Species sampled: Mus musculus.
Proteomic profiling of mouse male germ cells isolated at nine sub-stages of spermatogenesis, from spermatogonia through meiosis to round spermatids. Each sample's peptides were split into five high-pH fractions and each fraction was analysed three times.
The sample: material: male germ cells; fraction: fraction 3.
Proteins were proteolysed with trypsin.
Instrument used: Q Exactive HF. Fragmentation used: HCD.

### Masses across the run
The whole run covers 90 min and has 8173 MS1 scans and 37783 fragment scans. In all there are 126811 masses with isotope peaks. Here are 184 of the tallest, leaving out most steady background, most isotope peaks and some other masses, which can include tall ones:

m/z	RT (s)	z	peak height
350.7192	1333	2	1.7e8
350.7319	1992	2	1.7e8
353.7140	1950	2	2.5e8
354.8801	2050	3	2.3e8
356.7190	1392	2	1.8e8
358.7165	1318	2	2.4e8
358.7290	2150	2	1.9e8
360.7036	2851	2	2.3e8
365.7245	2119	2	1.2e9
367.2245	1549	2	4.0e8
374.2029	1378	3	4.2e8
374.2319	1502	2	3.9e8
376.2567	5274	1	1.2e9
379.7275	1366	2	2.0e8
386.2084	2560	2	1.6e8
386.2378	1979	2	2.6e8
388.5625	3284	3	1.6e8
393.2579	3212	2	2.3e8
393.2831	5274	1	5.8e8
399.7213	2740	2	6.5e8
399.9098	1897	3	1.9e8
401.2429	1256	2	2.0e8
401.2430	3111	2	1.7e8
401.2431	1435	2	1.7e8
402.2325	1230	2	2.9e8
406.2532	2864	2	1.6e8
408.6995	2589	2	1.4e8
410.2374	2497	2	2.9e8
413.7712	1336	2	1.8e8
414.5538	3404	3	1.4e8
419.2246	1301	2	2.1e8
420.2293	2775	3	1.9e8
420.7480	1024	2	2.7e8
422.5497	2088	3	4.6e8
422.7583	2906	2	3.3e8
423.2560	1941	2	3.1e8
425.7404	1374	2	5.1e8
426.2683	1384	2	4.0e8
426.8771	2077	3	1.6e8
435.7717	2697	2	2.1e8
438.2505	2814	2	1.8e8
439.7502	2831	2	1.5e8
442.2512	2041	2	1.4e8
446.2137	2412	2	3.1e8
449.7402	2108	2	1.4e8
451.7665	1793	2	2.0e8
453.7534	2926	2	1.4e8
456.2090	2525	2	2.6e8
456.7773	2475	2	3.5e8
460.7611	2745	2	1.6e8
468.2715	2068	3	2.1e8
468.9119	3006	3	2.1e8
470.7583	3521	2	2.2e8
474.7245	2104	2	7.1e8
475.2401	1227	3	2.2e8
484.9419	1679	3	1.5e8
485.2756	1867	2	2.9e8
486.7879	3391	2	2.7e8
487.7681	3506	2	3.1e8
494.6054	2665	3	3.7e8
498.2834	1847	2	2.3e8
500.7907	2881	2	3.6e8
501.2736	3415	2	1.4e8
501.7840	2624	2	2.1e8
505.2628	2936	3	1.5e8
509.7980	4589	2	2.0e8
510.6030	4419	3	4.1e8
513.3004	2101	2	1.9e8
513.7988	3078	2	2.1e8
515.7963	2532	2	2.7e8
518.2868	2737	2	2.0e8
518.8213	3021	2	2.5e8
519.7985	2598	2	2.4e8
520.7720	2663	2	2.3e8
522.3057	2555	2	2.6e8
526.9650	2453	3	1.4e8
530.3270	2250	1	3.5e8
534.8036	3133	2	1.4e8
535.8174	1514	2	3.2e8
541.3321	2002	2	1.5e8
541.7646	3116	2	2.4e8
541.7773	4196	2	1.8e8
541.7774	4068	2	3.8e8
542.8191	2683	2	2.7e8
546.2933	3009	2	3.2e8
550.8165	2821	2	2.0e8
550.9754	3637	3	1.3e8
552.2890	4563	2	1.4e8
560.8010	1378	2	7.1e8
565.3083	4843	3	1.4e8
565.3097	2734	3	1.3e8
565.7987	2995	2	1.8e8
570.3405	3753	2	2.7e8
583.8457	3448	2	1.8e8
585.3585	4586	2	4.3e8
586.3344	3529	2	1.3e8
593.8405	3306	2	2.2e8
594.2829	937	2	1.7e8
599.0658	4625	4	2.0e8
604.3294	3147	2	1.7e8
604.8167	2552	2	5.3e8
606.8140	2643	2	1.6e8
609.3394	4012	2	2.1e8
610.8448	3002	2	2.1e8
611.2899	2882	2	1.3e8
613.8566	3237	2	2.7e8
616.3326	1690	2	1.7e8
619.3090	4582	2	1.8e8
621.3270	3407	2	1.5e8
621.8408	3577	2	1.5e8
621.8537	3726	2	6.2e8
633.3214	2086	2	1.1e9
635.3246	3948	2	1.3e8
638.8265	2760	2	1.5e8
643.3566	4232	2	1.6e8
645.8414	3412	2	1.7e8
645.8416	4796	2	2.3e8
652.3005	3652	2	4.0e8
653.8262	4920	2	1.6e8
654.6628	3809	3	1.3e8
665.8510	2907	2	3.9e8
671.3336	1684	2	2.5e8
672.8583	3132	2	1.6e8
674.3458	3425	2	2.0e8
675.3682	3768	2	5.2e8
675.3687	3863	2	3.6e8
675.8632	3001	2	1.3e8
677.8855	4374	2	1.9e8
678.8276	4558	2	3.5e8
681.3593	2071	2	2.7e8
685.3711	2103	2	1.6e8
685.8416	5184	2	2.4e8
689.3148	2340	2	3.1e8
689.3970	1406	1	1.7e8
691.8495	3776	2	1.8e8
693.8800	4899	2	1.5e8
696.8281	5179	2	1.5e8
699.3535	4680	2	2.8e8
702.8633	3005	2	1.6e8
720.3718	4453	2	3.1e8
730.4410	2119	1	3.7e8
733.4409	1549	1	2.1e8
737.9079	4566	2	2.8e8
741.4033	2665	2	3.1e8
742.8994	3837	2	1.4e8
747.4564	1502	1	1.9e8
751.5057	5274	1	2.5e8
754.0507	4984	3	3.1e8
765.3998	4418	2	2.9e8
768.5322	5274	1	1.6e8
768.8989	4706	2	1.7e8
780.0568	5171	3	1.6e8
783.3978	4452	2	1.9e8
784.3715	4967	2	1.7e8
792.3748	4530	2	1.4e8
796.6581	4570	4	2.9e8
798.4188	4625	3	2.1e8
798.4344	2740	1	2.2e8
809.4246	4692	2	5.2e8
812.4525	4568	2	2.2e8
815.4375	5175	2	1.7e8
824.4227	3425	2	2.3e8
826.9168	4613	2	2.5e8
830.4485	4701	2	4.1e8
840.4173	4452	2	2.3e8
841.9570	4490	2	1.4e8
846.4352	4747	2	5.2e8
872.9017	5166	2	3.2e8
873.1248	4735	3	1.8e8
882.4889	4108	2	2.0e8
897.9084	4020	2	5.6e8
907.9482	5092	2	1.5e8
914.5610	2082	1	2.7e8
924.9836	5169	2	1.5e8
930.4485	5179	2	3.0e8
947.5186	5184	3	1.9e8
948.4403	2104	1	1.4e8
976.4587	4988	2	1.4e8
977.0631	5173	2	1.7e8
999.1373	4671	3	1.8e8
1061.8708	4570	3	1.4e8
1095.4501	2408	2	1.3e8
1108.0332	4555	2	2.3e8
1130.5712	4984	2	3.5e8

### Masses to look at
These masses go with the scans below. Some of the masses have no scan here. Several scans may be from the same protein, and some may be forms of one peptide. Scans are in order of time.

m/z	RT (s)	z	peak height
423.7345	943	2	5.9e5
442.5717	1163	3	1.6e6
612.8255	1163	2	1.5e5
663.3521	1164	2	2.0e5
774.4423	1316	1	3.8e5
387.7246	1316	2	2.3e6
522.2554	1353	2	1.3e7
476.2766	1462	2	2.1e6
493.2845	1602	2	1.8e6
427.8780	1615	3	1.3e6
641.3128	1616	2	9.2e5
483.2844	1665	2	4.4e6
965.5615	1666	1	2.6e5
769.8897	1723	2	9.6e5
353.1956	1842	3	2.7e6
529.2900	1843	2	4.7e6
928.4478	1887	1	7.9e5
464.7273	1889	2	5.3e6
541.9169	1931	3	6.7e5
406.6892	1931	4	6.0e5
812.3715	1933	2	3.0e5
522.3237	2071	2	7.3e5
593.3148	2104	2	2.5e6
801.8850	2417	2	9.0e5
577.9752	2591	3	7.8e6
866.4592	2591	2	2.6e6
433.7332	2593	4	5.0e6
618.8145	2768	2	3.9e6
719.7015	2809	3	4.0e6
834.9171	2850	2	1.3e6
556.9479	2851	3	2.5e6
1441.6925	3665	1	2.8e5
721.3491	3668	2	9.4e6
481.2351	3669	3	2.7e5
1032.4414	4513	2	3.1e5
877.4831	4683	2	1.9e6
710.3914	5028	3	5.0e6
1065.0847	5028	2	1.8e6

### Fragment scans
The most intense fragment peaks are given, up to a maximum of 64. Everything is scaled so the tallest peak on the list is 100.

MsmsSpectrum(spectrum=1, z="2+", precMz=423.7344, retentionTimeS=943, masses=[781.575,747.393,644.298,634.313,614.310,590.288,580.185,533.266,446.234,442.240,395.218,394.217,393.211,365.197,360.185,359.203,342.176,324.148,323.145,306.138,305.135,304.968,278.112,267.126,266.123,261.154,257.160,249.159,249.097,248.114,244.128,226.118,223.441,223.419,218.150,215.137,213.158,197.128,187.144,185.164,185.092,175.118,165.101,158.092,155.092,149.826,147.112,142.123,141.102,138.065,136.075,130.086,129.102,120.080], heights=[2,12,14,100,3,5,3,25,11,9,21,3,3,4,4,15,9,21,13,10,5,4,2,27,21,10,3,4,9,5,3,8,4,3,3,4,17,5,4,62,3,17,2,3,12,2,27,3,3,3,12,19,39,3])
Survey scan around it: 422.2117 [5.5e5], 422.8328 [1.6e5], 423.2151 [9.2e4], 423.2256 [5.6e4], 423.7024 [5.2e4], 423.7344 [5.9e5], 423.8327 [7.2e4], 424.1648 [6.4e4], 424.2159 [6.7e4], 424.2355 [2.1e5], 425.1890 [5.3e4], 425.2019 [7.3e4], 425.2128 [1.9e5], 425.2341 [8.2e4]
Possible sequences:
1. VLTSSPSR 99%
From: Pleckstrin homology-like domain family B member 1 (Phldb1, Q6PDH0)
Annotated peaks: y6 = 634.313, a2 = 185.164, y5 = 533.266, b2 = 213.158, y1 = 175.118, y3 = 359.203, y7 = 747.393, y4 = 446.234, y3-NH3 = 342.176, int(LT-H2O) = 197.128, y7-H2O++ = 365.197, int(LT) = 215.137, int(LT-CO) = 187.144, y1-NH3 = 158.092, int(SP) = 185.092

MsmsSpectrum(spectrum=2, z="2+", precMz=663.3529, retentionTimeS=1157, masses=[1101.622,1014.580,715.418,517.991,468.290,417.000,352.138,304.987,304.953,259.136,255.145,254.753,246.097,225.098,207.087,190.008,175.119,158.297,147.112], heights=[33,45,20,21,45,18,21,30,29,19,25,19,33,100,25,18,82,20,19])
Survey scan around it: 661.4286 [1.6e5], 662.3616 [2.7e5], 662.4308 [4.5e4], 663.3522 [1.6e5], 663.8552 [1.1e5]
Possible sequences:
1. HSSPLAHQPVPR 90%
From: Kinesin family member 13B (Kif13b, A0A286YCV9)
Annotated peaks: b2 = 225.098, y1 = 175.119, y4 = 468.290, y9 = 1014.580, y10 = 1101.622, y2-NH3 = 255.145, b2-H2O = 207.087

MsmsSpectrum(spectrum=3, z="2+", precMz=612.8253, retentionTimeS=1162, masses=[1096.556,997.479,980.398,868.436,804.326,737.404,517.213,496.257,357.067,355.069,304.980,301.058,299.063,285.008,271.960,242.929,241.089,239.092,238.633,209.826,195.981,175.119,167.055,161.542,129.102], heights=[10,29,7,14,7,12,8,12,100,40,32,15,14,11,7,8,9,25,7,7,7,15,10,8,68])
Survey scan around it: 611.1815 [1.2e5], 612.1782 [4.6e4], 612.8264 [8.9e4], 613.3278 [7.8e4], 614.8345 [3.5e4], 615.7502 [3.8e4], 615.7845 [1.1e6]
Possible sequences:
1. KVEMLQPHSR 99%
From: Integrin alpha-L (Itgal, P24063)
Annotated peaks: y8 = 997.479, y1 = 175.119, y7 = 868.436, y6 = 737.404, y4 = 496.257, y9 = 1096.556

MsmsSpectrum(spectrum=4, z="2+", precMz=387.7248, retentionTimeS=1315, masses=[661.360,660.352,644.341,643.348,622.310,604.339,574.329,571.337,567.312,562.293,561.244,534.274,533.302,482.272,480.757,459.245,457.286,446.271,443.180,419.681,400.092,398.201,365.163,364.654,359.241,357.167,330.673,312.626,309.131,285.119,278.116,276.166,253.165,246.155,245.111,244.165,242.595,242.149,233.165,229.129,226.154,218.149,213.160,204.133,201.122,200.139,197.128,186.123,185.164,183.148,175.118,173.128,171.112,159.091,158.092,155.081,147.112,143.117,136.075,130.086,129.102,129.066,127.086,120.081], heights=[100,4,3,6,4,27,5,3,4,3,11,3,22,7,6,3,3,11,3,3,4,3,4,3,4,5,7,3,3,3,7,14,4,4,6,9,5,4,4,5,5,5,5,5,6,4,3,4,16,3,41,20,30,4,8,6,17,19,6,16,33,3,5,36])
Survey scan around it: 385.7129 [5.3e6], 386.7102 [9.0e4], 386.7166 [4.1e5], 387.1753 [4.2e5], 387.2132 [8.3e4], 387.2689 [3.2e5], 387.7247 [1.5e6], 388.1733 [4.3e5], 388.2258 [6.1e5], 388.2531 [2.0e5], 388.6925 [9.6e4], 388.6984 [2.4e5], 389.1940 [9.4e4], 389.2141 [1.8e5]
Possible sequences:
1. IGASSIAR 99%
From: ATP-dependent RNA helicase TDRD9 (Tdrd9, Q14BI7)
Annotated peaks: y7 = 661.360, y1 = 175.118, b2 = 171.112, y6 = 604.339, y5 = 533.302, int(SI-CO) = 173.128, a2 = 143.117, y4 = 446.271, y1-NH3 = 158.092, y7-H2O = 643.348, int(SI) = 201.122, y2-NH3 = 229.129, b3 = 242.149, y2 = 246.155, y3 = 359.241, int(GA) = 129.066, b5-H2O = 398.201

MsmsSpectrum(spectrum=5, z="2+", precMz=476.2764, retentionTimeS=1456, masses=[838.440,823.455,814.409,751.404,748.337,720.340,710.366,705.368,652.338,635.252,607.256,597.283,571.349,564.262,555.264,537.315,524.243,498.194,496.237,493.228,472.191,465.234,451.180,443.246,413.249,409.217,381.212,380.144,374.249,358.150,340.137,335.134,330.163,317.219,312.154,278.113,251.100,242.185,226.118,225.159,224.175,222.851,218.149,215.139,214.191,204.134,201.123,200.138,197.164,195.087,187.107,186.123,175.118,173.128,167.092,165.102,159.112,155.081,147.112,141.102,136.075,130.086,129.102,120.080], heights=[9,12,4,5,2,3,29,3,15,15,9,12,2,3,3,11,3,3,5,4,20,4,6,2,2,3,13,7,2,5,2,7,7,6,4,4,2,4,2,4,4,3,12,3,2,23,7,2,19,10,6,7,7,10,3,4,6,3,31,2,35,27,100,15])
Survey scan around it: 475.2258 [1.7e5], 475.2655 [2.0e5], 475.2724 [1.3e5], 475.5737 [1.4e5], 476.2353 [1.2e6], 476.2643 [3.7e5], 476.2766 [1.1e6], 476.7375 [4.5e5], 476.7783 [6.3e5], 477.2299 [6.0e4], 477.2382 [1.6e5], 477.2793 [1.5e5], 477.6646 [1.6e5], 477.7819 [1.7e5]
Possible sequences:
1. KIITDYAK 99%
From: Eukaryotic translation initiation factor 2D (Eif2d, Q61211)
Annotated peaks: y1-H2O = 129.102, immonium Y = 136.075, y1 = 147.112, y6 = 710.366, y1-NH3 = 130.086, y3 = 381.212, y5 = 597.283, y7 = 823.455, y2 = 218.149, int(TDY) = 380.144, y2-NH3 = 201.123, int(ITD) = 330.163, int(TDYA) = 451.180, y4 = 496.237, b2-H2O = 224.175, b2-NH3 = 225.159, b2 = 242.185, int(ITD-H2O) = 312.154, int(ITDY) = 493.228, b5 = 571.349, y2-H2O = 200.138, a2 = 214.191, int(IITD) = 443.246
Probably co-isolated: HGYNYLGK (2+, m/z 476.23): b2 = 195.087, y2 = 204.134, y3 = 317.219, b3 = 358.150, b4 = 472.191, b5 = 635.252, b6 = 748.337, y7 = 814.409

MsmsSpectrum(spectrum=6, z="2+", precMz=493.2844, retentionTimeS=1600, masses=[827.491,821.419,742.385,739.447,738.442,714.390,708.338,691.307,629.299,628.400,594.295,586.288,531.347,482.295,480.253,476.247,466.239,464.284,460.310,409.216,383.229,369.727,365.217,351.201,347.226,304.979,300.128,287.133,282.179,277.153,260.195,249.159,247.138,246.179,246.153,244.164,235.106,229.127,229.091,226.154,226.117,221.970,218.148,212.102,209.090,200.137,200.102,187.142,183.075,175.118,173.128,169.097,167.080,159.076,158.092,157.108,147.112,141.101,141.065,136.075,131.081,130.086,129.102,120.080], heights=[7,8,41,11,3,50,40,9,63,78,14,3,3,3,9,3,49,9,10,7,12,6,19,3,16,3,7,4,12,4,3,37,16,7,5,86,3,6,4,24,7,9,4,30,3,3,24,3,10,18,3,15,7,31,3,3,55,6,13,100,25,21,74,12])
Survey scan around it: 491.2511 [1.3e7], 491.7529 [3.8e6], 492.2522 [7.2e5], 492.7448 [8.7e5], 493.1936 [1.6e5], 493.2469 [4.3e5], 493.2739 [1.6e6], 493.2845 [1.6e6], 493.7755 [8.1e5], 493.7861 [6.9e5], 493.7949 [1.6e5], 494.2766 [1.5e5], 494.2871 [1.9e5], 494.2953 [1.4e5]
Possible sequences:
1. ASAQPALTVK 99%
From: Uncharacterized protein C19orf47 homolog (Q8R3Y5)
Annotated peaks: y6 = 628.400, y1-H2O = 129.102, y1 = 147.112, b2 = 159.076, b3-H2O = 212.102, a2 = 131.081, y1-NH3 = 130.086, y3 = 347.226, b2-H2O = 141.065, int(PAL) = 282.179, int(PALT) = 383.229, y4 = 460.310, y2 = 246.179, y8 = 827.491, y7-H2O++ = 369.727, int(SAQ) = 287.133, int(PALTV) = 482.295, y5 = 531.347, y7-H2O = 738.442

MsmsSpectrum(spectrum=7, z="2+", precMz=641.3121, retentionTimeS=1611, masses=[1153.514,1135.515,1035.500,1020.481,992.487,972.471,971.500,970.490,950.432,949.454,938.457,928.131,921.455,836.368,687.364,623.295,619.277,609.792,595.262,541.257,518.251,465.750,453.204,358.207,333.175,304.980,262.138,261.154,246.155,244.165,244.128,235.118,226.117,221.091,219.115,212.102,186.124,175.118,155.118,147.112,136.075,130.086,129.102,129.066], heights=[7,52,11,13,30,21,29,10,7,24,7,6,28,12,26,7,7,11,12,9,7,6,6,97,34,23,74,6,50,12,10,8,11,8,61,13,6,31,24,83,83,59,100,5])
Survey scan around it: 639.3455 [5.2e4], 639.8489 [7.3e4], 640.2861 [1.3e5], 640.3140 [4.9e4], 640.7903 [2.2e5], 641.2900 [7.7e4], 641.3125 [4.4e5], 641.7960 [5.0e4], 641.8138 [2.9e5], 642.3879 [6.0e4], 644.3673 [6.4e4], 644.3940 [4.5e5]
Possible sequences:
1. YGMSRPGSIADK 99%
From: Large ribosomal subunit protein uL24m (Mrpl24, Q9CQ06)
Annotated peaks: y1-H2O = 129.102, immonium Y = 136.075, y1 = 147.112, y2 = 262.138, y1-NH3 = 130.086, b11 = 1135.515, y3 = 333.175, a10 = 992.487, a9 = 921.455, y7 = 687.364, b9 = 949.454, b10 = 1020.481, b8 = 836.368, b5 = 595.262, y2-H2O = 244.128, int(PGSIAD) = 541.257, b2 = 221.091, y9++ = 465.750

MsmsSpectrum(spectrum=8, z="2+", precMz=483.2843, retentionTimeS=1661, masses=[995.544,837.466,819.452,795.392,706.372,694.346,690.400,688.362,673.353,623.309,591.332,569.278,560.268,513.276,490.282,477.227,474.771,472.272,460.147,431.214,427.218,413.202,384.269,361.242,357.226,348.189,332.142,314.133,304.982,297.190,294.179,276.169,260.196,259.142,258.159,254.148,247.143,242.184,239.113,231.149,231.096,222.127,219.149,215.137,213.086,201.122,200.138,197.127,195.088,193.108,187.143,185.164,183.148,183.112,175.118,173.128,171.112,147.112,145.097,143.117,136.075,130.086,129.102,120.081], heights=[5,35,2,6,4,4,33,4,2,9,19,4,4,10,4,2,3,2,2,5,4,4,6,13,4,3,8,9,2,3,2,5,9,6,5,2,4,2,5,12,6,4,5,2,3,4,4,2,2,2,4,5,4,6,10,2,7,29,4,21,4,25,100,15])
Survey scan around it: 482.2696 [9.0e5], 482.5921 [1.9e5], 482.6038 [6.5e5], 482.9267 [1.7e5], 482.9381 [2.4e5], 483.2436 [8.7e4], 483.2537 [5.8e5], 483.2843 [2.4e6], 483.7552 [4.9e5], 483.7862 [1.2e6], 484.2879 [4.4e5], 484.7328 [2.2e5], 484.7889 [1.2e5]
Possible sequences:
1. KFVTETLK 99%
From: Testis-expressed protein 10 (Tex10, Q3URQ0)
Annotated peaks: y1-H2O = 129.102, y7 = 837.466, y6 = 690.400, y1 = 147.112, y1-NH3 = 130.086, y5 = 591.332, immonium F = 120.081, y3 = 361.242, int(TET-H2O) = 314.133, y2 = 260.196, int(TET) = 332.142, int(TE) = 231.096, b2-NH3 = 259.142, int(VT-H2O) = 183.112, int(FV-CO) = 219.149, int(VTET) = 431.214, b2-H2O = 258.159, b2 = 276.169, int(FV) = 247.143, y4 = 490.282, b3-H2O = 357.226, int(TL-CO) = 187.143, b6 = 706.372, int(VT) = 201.122, b6-H2O = 688.362, int(TE-H2O) = 213.086, int(FVT) = 348.189, precursor-NH3++ = 474.771, int(TL-H2O) = 197.127, b7 = 819.452, int(VT-CO) = 173.128, y4-H2O = 472.272, y2-H2O = 242.184, int(TL) = 215.137

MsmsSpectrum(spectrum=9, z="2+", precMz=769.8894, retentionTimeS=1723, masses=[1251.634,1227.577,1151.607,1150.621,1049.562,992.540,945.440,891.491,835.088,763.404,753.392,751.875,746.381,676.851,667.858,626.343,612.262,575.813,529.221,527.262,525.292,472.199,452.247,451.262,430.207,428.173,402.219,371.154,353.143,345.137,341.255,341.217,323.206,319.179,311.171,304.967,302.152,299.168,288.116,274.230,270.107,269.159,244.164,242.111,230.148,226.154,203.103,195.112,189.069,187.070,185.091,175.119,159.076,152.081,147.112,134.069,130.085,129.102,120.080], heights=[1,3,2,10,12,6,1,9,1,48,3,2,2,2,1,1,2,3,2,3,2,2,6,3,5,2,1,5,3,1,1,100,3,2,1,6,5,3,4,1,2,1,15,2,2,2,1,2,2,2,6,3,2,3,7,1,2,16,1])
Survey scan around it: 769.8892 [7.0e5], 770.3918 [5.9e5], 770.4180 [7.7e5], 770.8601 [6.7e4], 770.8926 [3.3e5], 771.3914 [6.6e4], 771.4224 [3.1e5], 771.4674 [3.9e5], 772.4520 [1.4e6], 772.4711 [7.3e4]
Possible sequences:
1. ADTTTGTKPTGVFSR 99%
From: Uncharacterized protein C19orf47 homolog (Q8R3Y5)
Annotated peaks: y7 = 763.404, y10 = 1049.562, y11 = 1150.621, y8 = 891.491, y9 = 992.540, b4-H2O = 371.154, b3 = 288.116, y11++ = 575.813, y1 = 175.119, b5-H2O = 472.199, b3-H2O = 270.107, b2 = 187.070, y7-NH3 = 746.381, b6-H2O = 529.221, y10++ = 525.292, a2 = 159.076, y13++ = 676.851, immonium F = 120.080, y13-H2O++ = 667.858, y12++ = 626.343

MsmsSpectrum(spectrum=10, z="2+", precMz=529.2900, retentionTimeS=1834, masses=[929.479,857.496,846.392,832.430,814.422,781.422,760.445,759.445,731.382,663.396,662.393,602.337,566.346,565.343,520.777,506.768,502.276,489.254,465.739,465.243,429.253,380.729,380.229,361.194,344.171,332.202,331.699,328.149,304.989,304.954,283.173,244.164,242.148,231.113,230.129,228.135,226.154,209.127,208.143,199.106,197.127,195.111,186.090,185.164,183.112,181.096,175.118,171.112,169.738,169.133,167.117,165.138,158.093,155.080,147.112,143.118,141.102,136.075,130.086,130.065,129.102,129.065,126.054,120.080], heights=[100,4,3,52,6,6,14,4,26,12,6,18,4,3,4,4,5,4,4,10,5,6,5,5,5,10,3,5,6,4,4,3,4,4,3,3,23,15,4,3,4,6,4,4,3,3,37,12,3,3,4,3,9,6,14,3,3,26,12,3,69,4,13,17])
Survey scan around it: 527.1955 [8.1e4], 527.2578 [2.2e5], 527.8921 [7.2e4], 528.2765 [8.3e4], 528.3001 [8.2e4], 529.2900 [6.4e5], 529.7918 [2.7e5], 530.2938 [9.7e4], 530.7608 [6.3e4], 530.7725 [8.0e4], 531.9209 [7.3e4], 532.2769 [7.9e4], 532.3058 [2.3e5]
Possible sequences:
1. KPTEIQWR 99%
From: Large ribosomal subunit protein uL24m (Mrpl24, Q9CQ06)
Annotated peaks: y7 = 929.479, y6 = 832.430, y1 = 175.118, y5 = 731.382, b2 = 226.154, y4 = 602.337, b2-NH3 = 209.127, int(PT-CO) = 171.112, y7++ = 465.243, y1-NH3 = 158.093, y6-H2O = 814.422, int(PTE) = 328.149, y2-NH3 = 344.171, y2 = 361.194, int(IQ) = 242.148, y3 = 489.254, precursor-NH3++ = 520.777, b2-H2O = 208.143, int(PT) = 199.106, int(PT-H2O) = 181.096

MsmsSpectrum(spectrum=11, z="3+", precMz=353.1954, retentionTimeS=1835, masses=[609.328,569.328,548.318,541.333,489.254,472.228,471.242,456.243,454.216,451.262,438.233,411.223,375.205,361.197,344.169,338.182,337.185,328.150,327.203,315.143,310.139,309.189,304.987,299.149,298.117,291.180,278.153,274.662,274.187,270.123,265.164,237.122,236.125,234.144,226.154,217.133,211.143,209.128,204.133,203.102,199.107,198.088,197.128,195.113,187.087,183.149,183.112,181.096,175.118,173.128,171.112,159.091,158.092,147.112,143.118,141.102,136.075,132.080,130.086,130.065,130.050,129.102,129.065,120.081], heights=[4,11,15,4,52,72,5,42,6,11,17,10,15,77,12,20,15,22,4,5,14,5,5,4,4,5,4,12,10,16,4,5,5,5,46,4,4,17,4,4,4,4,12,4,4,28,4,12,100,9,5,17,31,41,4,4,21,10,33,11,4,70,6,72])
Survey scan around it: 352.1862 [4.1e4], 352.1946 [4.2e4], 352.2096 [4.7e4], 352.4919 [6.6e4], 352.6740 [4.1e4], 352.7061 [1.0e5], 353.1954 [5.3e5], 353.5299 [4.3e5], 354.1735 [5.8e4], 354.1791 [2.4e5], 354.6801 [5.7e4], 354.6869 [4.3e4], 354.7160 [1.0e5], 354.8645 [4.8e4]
The same neutral mass as scan 10, at another charge and at about the same time. Shared peaks include that scan's b2, y1, y2 and y3.
Possible sequences:
1. KPTEIQWR 99%
From: Large ribosomal subunit protein uL24m (Mrpl24, Q9CQ06)
Annotated peaks: y1 = 175.118, y2 = 361.197, y3-NH3 = 472.228, y3 = 489.254, b2 = 226.154, b4 = 456.243, y1-NH3 = 158.092, int(PTE) = 328.150, b2-NH3 = 209.128, immonium W = 159.091, b4-H2O = 438.233, int(PTE-H2O) = 310.139, int(PT-H2O) = 181.096, y2-NH3 = 344.169, b5 = 569.328, b3-H2O = 309.189, y3-H2O = 471.242, int(QW) = 315.143, int(PT-CO) = 171.112, a5 = 541.333, b3 = 327.203, int(PT) = 199.107

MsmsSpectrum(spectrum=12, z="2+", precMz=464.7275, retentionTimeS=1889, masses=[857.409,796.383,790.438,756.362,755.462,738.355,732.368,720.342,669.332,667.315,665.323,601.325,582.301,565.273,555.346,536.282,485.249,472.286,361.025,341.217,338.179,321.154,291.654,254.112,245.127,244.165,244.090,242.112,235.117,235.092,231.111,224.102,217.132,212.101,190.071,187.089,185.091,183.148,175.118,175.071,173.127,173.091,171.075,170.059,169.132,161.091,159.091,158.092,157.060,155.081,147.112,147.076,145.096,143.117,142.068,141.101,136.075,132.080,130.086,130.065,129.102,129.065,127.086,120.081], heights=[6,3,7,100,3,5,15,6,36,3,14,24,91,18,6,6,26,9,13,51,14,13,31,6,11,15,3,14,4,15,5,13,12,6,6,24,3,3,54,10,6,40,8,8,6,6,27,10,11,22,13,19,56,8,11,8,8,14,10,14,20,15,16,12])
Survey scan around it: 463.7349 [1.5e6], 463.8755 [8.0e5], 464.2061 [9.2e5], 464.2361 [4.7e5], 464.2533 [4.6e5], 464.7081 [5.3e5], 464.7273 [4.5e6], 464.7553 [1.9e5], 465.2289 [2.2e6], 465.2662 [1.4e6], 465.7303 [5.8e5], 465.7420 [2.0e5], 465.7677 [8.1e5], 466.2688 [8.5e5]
Possible sequences:
1. ATSSPFYR 99%
From: Large ribosomal subunit protein uL24m (Mrpl24, Q9CQ06)
Annotated peaks: y6 = 756.362, y4 = 582.301, a2 = 145.096, y1 = 175.118, b2 = 173.091, y5 = 669.332, y4++ = 291.654, y3 = 485.249, b2-H2O = 155.081, int(SS-CO) = 147.076, y4-NH3 = 565.273, b3-H2O = 242.112, y2 = 338.179, y2-NH3 = 321.154, int(PF-CO) = 217.132, immonium F = 120.081, int(PF) = 245.127, int(SS-H2O) = 157.060, y1-NH3 = 158.092, int(SS) = 175.071, immonium Y = 136.075, y7 = 857.409, y6-H2O = 738.355, int(SP) = 185.091

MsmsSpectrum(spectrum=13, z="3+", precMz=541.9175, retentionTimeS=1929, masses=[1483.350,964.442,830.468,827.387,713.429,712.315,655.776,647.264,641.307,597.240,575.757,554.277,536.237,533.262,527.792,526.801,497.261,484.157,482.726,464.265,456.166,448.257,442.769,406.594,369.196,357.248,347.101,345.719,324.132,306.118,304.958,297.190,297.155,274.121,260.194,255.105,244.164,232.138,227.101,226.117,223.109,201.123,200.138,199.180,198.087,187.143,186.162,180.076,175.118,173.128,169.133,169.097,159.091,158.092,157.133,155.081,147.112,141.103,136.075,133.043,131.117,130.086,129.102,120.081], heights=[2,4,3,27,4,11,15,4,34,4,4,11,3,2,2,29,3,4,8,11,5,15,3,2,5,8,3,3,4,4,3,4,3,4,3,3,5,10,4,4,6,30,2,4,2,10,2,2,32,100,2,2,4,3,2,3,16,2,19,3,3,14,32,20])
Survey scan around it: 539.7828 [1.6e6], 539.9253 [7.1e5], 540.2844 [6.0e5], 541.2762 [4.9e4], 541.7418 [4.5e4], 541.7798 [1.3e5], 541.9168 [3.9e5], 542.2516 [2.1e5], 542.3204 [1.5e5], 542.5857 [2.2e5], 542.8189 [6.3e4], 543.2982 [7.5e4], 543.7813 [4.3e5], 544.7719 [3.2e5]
Possible sequences:
1. SLIC(cam)GEHWSGGAHGR 99%
From: ATP-dependent RNA helicase TDRD9 (Tdrd9, Q14BI7)
Annotated peaks: a2 = 173.128, y7 = 641.307, y1 = 175.118, b2 = 201.123, y8 = 827.387, y12++ = 655.776, y6 = 554.277, y13++ = 712.315, y2 = 232.138, y9++ = 482.726, y3 = 369.196, y12-NH3++ = 647.264, y11++ = 575.757, y9 = 964.442, immonium W = 159.091, int(C(cam)GEH) = 484.157, int(IC(cam)) = 274.121, int(C(cam)GE) = 347.101, precursor-NH3+++ = 536.237, y1-NH3 = 158.092, immonium C(cam) = 133.043, y5 = 497.261

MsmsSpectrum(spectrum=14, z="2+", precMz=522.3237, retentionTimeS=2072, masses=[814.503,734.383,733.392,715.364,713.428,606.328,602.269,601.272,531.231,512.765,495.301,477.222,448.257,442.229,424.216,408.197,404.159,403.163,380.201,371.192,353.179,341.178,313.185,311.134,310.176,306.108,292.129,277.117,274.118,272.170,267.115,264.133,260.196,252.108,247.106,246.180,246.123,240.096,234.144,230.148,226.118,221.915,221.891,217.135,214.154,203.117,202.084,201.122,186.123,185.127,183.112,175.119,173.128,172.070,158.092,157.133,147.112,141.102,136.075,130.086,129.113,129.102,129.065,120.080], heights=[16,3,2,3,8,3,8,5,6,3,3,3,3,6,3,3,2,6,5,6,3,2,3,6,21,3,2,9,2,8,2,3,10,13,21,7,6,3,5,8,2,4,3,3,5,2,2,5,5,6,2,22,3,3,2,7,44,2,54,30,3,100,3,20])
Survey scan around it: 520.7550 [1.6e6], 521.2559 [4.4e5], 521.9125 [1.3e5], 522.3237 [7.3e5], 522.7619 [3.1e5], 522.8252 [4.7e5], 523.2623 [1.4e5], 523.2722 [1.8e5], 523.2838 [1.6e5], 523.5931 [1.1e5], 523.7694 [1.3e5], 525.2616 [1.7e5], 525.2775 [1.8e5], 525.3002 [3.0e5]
Possible sequences:
1. TKEQLAILK 90%
From: Homeobox and leucine zipper protein Homez (Homez, Q80W88)
Annotated peaks: y1-H2O = 129.102, y1 = 147.112, y1-NH3 = 130.086, y7 = 814.503, y2 = 260.196, b2 = 230.148, b3-H2O = 341.178

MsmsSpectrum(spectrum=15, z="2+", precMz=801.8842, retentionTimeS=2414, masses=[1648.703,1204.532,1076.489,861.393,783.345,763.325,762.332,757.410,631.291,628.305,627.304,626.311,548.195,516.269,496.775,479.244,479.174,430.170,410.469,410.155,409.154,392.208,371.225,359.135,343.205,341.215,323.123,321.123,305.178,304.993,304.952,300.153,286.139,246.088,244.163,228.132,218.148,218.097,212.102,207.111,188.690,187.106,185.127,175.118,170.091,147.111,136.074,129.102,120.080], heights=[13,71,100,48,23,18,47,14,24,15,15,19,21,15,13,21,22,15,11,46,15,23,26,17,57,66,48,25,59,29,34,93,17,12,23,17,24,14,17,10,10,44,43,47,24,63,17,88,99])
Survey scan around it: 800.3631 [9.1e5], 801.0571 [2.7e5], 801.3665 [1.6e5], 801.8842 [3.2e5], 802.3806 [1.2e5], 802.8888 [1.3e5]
Possible sequences:
1. LADVQSQVMC(cam)QPAR 99%
From: Friend virus susceptibility protein 1 (Fv1, P70213)
Annotated peaks: y9 = 1076.489, b3 = 300.153, y3 = 343.205, y7 = 861.393, y1 = 175.118, y6 = 762.332, b2 = 185.127, y5 = 631.291, int(ADV) = 286.139

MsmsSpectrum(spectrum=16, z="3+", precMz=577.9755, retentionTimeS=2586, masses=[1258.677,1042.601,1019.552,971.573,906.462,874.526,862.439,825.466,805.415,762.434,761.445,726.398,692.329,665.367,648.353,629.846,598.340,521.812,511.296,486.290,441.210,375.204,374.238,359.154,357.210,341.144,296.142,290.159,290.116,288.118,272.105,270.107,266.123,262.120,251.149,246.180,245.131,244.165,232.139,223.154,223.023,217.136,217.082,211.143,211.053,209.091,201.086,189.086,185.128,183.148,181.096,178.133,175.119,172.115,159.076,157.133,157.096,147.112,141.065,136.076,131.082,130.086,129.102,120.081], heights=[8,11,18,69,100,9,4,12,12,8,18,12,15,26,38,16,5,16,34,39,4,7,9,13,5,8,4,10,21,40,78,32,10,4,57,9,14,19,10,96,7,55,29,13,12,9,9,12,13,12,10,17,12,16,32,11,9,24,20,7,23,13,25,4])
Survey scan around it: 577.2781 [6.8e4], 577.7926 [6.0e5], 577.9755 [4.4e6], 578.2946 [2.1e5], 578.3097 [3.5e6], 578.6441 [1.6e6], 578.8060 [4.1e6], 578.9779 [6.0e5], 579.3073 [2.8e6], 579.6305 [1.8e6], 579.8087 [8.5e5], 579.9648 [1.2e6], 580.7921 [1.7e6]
Possible sequences:
1. GTMIASEAPLLHHQVK 99%
From: Large ribosomal subunit protein uL24m (Mrpl24, Q9CQ06)
Annotated peaks: b3-H2O = 272.105, y8 = 971.573, int(ASE) = 288.118, y8++ = 486.290, y5 = 648.353, y4 = 511.296, int(ASE-H2O) = 270.107, b2 = 159.076, y12++ = 665.367, y1-H2O = 129.102, y1 = 147.112, a2 = 131.082, b3 = 290.116, b2-H2O = 141.065, y6 = 761.445, y9++ = 521.812, y11++ = 629.846, y1-NH3 = 130.086, int(ASEA) = 359.154, int(PLLHHQ) = 726.398, y9 = 1042.601, y2 = 246.180, y3 = 374.238, y7 = 874.526, y11 = 1258.677, int(PLLHH) = 598.340, y3-NH3 = 357.210, a3 = 262.120

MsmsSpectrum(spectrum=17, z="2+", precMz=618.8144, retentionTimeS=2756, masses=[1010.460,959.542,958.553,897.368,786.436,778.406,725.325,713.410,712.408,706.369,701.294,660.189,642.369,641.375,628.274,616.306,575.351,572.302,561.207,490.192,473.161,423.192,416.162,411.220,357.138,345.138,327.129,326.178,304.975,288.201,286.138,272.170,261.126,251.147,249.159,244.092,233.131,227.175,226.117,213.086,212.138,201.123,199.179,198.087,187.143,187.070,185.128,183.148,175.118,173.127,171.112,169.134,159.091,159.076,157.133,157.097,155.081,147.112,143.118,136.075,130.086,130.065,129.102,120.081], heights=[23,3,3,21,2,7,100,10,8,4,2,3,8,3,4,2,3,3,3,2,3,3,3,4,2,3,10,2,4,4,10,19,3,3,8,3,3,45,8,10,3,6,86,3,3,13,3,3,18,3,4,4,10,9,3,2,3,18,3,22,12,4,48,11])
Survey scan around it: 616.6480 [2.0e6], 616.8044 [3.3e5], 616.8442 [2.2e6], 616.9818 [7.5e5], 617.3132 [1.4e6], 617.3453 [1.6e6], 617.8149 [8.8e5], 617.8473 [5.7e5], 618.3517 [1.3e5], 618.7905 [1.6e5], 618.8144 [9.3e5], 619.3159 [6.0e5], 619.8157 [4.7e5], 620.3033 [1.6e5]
Possible sequences:
1. ILIGDPGC(cam)TYK 99%
From: Alpha-ketoglutarate-dependent dioxygenase FTO (Fto, Q8BGW1)
Annotated peaks: y6 = 725.325, a2 = 199.179, y1-H2O = 129.102, b2 = 227.175, y9 = 1010.460, immonium Y = 136.075, y8 = 897.368, y1 = 147.112, y1-NH3 = 130.086, int(DP) = 213.086, int(GDPG) = 327.129, int(IGD) = 286.138, int(IG) = 171.112, y3 = 411.220, y5 = 628.274, int(PG) = 155.081, int(IG-CO) = 143.118

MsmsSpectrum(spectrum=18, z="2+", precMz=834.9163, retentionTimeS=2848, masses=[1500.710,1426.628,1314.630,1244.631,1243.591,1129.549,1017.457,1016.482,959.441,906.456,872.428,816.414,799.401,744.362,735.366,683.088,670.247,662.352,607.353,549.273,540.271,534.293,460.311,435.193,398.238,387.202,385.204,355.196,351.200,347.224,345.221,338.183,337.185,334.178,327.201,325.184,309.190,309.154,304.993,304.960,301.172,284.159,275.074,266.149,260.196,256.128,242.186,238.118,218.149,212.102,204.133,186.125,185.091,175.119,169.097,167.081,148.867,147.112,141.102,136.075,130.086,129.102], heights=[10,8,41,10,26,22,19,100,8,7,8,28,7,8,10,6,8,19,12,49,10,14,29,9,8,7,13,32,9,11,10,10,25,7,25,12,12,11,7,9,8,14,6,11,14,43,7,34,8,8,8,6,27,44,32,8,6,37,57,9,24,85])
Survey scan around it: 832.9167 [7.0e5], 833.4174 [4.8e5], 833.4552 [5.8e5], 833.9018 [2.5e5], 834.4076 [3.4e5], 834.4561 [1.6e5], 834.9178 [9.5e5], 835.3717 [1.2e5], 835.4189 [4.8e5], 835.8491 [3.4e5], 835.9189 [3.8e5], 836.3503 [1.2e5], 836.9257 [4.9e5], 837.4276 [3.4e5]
Possible sequences:
1. APSVANIGSHC(cam)DLSLK 99%
From: Filamin-A (Flna, Q8BTM8)
Annotated peaks: y9 = 1016.482, y1-H2O = 129.102, a2 = 141.102, b3 = 256.128, y12 = 1314.630, y1 = 147.112, b3-H2O = 238.118, b4 = 355.196, b2 = 169.097, y4 = 460.311, int(PS) = 185.091, y11 = 1243.591, b4-H2O = 337.185, a4 = 327.201, y1-NH3 = 130.086, y10 = 1129.549, int(PSV) = 284.159, y2 = 260.196, int(PSV-H2O) = 266.149, y3 = 347.224, y6 = 735.366, b6 = 540.271, int(PS-H2O) = 167.081, int(VANI) = 398.238, y7 = 872.428, y15++ = 799.401, y2-H2O = 242.186

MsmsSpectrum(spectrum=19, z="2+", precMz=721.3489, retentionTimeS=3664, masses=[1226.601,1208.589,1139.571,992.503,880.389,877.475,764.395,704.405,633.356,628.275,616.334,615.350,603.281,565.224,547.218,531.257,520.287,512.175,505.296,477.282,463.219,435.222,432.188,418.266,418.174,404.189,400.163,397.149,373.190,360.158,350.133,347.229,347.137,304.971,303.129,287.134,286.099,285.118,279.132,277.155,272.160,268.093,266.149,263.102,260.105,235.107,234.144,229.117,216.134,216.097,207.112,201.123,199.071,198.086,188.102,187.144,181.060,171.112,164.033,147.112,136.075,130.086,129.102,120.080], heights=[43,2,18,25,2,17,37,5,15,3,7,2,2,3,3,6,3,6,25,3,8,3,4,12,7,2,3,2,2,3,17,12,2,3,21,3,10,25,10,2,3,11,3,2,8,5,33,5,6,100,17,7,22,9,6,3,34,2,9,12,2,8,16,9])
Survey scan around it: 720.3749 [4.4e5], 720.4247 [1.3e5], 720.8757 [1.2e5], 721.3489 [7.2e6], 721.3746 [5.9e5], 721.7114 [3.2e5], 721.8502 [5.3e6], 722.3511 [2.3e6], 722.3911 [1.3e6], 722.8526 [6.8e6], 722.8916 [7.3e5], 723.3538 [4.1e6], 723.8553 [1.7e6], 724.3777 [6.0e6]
Possible sequences:
1. SQSFDIMQSAISK 99%
From: Testis-expressed protein 10 (Tex10, Q3URQ0)
Annotated peaks: b2 = 216.097, y11 = 1226.601, y7 = 764.395, y2 = 234.144, b3-H2O = 285.118, y5 = 505.296, y9 = 992.503, b2-NH3 = 199.071, b3 = 303.129, y10 = 1139.571, int(SFD) = 350.133, y8 = 877.475, int(SF-CO) = 207.112, y1-H2O = 129.102, y6 = 633.356, y3 = 347.229, y1 = 147.112, y4 = 418.266, b3-NH3 = 286.099, b2-H2O = 198.086, immonium F = 120.080, int(MQ) = 260.105, y1-NH3 = 130.086, int(SFDI) = 463.219, y6-NH3 = 616.334, int(MQSA) = 418.174, int(IS) = 201.123, a2 = 188.102, y2-H2O = 216.134, int(SF) = 235.107, int(DI) = 229.117, b4-H2O = 432.188, b5-H2O = 547.218, int(SAI) = 272.160, int(DIM) = 360.158, int(QSA) = 287.134, b5 = 565.224, y11-H2O = 1208.589, y6-H2O = 615.350, int(MQS) = 347.137, int(IMQ) = 373.190, int(FD) = 263.102

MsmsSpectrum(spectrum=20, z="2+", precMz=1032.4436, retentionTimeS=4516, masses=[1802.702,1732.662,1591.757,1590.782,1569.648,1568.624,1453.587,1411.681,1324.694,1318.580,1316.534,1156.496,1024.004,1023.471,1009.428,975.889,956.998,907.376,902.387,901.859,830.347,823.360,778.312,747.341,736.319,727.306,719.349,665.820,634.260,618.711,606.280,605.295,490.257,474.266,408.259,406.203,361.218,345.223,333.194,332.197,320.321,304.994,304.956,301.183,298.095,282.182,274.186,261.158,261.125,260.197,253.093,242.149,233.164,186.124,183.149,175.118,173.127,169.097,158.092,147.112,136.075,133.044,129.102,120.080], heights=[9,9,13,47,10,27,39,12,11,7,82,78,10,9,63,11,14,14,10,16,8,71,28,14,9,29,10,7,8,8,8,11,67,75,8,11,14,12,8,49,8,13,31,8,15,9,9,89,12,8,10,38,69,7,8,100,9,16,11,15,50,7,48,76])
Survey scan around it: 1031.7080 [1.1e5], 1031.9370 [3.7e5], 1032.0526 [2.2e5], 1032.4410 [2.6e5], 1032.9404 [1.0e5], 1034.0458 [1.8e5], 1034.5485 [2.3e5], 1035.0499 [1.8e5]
Possible sequences:
1. IFAYDHC(cam)FWSMDESVR picked at isotope +1 99%
From: Kinesin family member 13B (Kif13b, A0A286YCV9)
Annotated peaks: y1 = 175.118, b2 = 261.158, y10 = 1316.534, y9 = 1156.496, immonium F = 120.080, y7 = 823.360, a2 = 233.164, y4 = 490.257, y8 = 1009.428, immonium Y = 136.075, b3 = 332.197, y11 = 1453.587, y11++ = 727.306, b12-H2O++ = 778.312, y12 = 1568.624, y14++ = 901.859, int(HC(cam)) = 298.095, b6 = 747.341, b7 = 907.376, y3 = 361.218, y1-NH3 = 158.092, y5 = 605.295, int(DH) = 253.093, a6 = 719.349, y14 = 1802.702, y6 = 736.319, y2 = 274.186, immonium C(cam) = 133.044

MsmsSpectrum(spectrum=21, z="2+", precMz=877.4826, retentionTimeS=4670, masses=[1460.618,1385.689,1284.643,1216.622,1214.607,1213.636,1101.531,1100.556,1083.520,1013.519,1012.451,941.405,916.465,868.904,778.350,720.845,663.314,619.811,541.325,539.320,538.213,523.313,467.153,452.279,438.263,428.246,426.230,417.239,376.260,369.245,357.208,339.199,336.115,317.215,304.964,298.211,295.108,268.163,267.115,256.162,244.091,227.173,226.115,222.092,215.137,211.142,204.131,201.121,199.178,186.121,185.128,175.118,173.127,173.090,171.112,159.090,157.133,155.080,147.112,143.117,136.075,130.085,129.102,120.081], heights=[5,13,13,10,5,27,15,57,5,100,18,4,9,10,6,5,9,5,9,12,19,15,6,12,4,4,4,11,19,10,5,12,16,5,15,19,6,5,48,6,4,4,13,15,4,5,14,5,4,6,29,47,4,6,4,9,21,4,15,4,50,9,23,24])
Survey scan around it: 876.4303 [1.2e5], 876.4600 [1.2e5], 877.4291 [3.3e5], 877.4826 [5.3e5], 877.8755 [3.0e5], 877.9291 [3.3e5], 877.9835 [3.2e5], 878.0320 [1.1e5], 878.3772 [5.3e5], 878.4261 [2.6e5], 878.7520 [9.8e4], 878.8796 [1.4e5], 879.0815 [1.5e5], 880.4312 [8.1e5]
Possible sequences:
1. ALLATALSPPSLSDIER 99%
From: ATP-dependent RNA helicase TDRD9 (Tdrd9, Q14BI7)
Annotated peaks: y9 = 1013.519, y10 = 1100.556, y1 = 175.118, b2 = 185.128, y11 = 1213.636, a2 = 157.133, b3 = 298.211, b6-H2O = 523.313, b5-H2O = 452.279, y3 = 417.239, b4 = 369.245, y8 = 916.465, b6 = 541.325, int(LATA) = 357.208, y10-NH3 = 1083.520

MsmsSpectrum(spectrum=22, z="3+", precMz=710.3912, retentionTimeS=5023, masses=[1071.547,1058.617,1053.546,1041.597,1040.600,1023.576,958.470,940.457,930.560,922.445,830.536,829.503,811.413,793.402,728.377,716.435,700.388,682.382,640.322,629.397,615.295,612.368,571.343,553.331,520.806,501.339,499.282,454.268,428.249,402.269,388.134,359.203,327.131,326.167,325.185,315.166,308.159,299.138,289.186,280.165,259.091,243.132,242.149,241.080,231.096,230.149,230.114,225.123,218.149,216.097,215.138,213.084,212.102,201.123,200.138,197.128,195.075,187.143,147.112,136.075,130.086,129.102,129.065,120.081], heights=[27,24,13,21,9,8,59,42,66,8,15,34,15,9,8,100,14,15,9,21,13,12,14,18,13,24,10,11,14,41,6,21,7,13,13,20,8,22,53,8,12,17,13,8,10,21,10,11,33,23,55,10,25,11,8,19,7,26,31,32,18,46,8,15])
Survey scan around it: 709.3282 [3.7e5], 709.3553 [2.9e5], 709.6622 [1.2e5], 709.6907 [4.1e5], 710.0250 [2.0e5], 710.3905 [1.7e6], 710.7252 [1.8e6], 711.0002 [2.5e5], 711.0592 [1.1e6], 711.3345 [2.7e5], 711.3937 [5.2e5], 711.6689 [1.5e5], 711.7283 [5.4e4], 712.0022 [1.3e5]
Possible sequences:
1. ELTKVEEEIQTLSQVLAAK 99%
From: Tumor protein D52 (Tpd52, Q62393)
Annotated peaks: y7 = 716.435, y9 = 930.560, b8 = 958.470, a2 = 215.138, y3 = 289.186, y1-H2O = 129.102, b8-H2O = 940.457, y4 = 402.269, y8 = 829.503, y2 = 218.149, y1 = 147.112, b9 = 1071.547, int(QT-H2O) = 212.102, y10 = 1058.617, y5 = 501.339, int(SQ) = 216.097, y10-NH3 = 1041.597, y6 = 629.397, int(TK) = 230.149, int(SQV) = 315.166, y1-NH3 = 130.086, b5-H2O = 553.331, b2 = 243.132, b7-H2O = 811.413, b6-H2O = 682.382, int(LSQV) = 428.249, b5 = 571.343, b6 = 700.388, y10-H2O++ = 520.806, int(IQ) = 242.149, b3-H2O = 326.167, b9-H2O = 1053.546, int(EE) = 259.091, y6-NH3 = 612.368, b2-H2O = 225.123, b4-H2O = 454.268, y2-NH3 = 201.123, int(EE-CO) = 231.096, int(QT) = 230.114, y10-H2O = 1040.600, int(EE-H2O) = 241.080, y2-H2O = 200.138, int(EEE) = 388.134

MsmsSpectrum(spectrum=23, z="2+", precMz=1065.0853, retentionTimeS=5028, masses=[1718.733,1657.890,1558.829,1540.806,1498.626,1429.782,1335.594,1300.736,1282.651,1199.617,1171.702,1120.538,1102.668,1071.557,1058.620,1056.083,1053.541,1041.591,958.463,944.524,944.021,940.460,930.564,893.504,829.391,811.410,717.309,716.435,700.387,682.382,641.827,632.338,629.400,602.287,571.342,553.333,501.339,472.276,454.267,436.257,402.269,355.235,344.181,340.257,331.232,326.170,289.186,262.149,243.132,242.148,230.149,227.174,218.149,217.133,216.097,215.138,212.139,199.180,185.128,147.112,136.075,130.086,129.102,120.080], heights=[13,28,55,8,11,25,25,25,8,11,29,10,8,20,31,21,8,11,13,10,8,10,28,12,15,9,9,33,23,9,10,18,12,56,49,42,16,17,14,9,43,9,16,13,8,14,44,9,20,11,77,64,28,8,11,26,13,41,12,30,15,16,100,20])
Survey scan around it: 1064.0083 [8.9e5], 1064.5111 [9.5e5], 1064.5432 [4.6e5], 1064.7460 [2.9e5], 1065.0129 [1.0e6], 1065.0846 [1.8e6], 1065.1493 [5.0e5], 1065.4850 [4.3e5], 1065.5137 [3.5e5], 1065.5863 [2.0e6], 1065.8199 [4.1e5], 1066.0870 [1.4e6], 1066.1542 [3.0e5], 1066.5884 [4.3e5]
The same neutral mass as scan 22, in a different charge state and at about the same time. The peaks in common include scan 22's y2, y3, y4, y5, y6, y7, y9 and y10.
Possible sequences:
1. ELTKVEEEIQTLSQVLAAK 99%
From: Tumor protein D52 (Tpd52, Q62393)
Annotated peaks: y1-H2O = 129.102, int(TK) = 230.149, y14 = 1558.829, b5 = 571.342, y3 = 289.186, y4 = 402.269, b5-H2O = 553.333, y7 = 716.435, y10 = 1058.620, y1 = 147.112, y11 = 1171.702, y15 = 1657.890, y2 = 218.149, y9 = 930.564, a2 = 215.138, y13 = 1429.782, y12 = 1300.736, b6 = 700.387, precursor-H2O++ = 1056.083, b2 = 243.132, b9 = 1071.557, b4 = 472.276, b3 = 344.181, y5 = 501.339, y1-NH3 = 130.086, b3-H2O = 326.170, b4-H2O = 454.267, b8 = 958.463, int(TK-H2O) = 212.139, int(LA) = 185.128, y6 = 629.400, y16++ = 893.504, y10-NH3 = 1041.591, int(IQ) = 242.148, int(SQ) = 216.097, b10 = 1199.617, b11-H2O++ = 641.827, y17++ isotope = 944.524, b8-H2O = 940.460, b7-H2O = 811.410, b6-H2O = 682.382, int(VLAA) = 355.235, y14-H2O = 1540.806, b9-H2O = 1053.541, b11-H2O = 1282.651, y17++ = 944.021

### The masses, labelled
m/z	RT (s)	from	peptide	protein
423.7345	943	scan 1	VLTSSPSR	Phldb1
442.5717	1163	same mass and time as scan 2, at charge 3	HSSPLAHQPVPR	Kif13b
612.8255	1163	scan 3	KVEMLQPHSR	Itgal
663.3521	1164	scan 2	HSSPLAHQPVPR	Kif13b
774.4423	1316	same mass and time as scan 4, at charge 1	IGASSIAR	Tdrd9
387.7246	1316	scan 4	IGASSIAR	Tdrd9
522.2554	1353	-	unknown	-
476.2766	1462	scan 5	KIITDYAK	Eif2d
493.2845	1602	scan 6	ASAQPALTVK	Uncharacterized protein C19orf47 homolog (Q8R3Y5)
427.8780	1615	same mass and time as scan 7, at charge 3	YGMSRPGSIADK	Mrpl24
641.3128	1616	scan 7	YGMSRPGSIADK	Mrpl24
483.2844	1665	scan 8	KFVTETLK	Tex10
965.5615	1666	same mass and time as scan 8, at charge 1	KFVTETLK	Tex10
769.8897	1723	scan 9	ADTTTGTKPTGVFSR	Uncharacterized protein C19orf47 homolog (Q8R3Y5)
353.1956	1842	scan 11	KPTEIQWR	Mrpl24
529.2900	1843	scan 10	KPTEIQWR	Mrpl24
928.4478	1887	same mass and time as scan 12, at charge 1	ATSSPFYR	Mrpl24
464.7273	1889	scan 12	ATSSPFYR	Mrpl24
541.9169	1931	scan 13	SLIC(cam)GEHWSGGAHGR	Tdrd9
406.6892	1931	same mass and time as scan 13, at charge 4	SLIC(cam)GEHWSGGAHGR	Tdrd9
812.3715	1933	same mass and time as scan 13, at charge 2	SLIC(cam)GEHWSGGAHGR	Tdrd9
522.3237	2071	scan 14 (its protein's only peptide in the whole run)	TKEQLAILK	Homez (rests on one peptide)
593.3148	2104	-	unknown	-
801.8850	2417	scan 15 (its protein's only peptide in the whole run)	LADVQSQVMC(cam)QPAR	Fv1 (rests on one peptide)
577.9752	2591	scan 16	GTMIASEAPLLHHQVK	Mrpl24
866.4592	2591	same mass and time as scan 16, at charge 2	GTMIASEAPLLHHQVK	Mrpl24
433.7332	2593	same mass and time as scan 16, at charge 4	GTMIASEAPLLHHQVK	Mrpl24
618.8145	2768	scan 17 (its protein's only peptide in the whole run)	ILIGDPGC(cam)TYK	Fto (rests on one peptide)
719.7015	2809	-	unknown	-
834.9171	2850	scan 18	APSVANIGSHC(cam)DLSLK	Flna
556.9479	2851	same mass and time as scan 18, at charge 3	APSVANIGSHC(cam)DLSLK	Flna
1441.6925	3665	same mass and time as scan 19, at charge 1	SQSFDIMQSAISK	Tex10
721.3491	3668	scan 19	SQSFDIMQSAISK	Tex10
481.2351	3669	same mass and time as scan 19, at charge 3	SQSFDIMQSAISK	Tex10
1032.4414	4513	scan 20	IFAYDHC(cam)FWSMDESVR picked at isotope +1	Kif13b
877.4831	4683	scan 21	ALLATALSPPSLSDIER	Tdrd9
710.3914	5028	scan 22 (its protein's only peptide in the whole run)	ELTKVEEEIQTLSQVLAAK	Tpd52 (rests on one peptide)
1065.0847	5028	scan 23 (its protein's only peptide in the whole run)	ELTKVEEEIQTLSQVLAAK	Tpd52 (rests on one peptide)

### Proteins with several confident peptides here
- Scans 2 and 20: 2 peptides of Kinesin family member 13B (Kif13b, A0A286YCV9). These scans cover residues 55-70 and 1479-1490 of its 1847 residues.
- Scans 4, 13 and 21: 3 peptides of ATP-dependent RNA helicase TDRD9 (Tdrd9, Q14BI7). These scans cover residues 192-199, 549-565 and 1023-1037 of its 1383 residues.
- Scans 6 and 9: 2 peptides of Uncharacterized protein C19orf47 homolog (Q8R3Y5). These scans cover residues 240-254 and 295-304 of its 413 residues.
- Scans 7, 10, 11, 12 and 16: 4 peptides of Large ribosomal subunit protein uL24m (Mrpl24, Q9CQ06). These scans cover residues 13-32, 106-121 and 129-136 of its 216 residues.
- Scans 8 and 19: 2 peptides of Testis-expressed protein 10 (Tex10, Q3URQ0). These scans cover residues 461-468 and 746-758 of its 928 residues.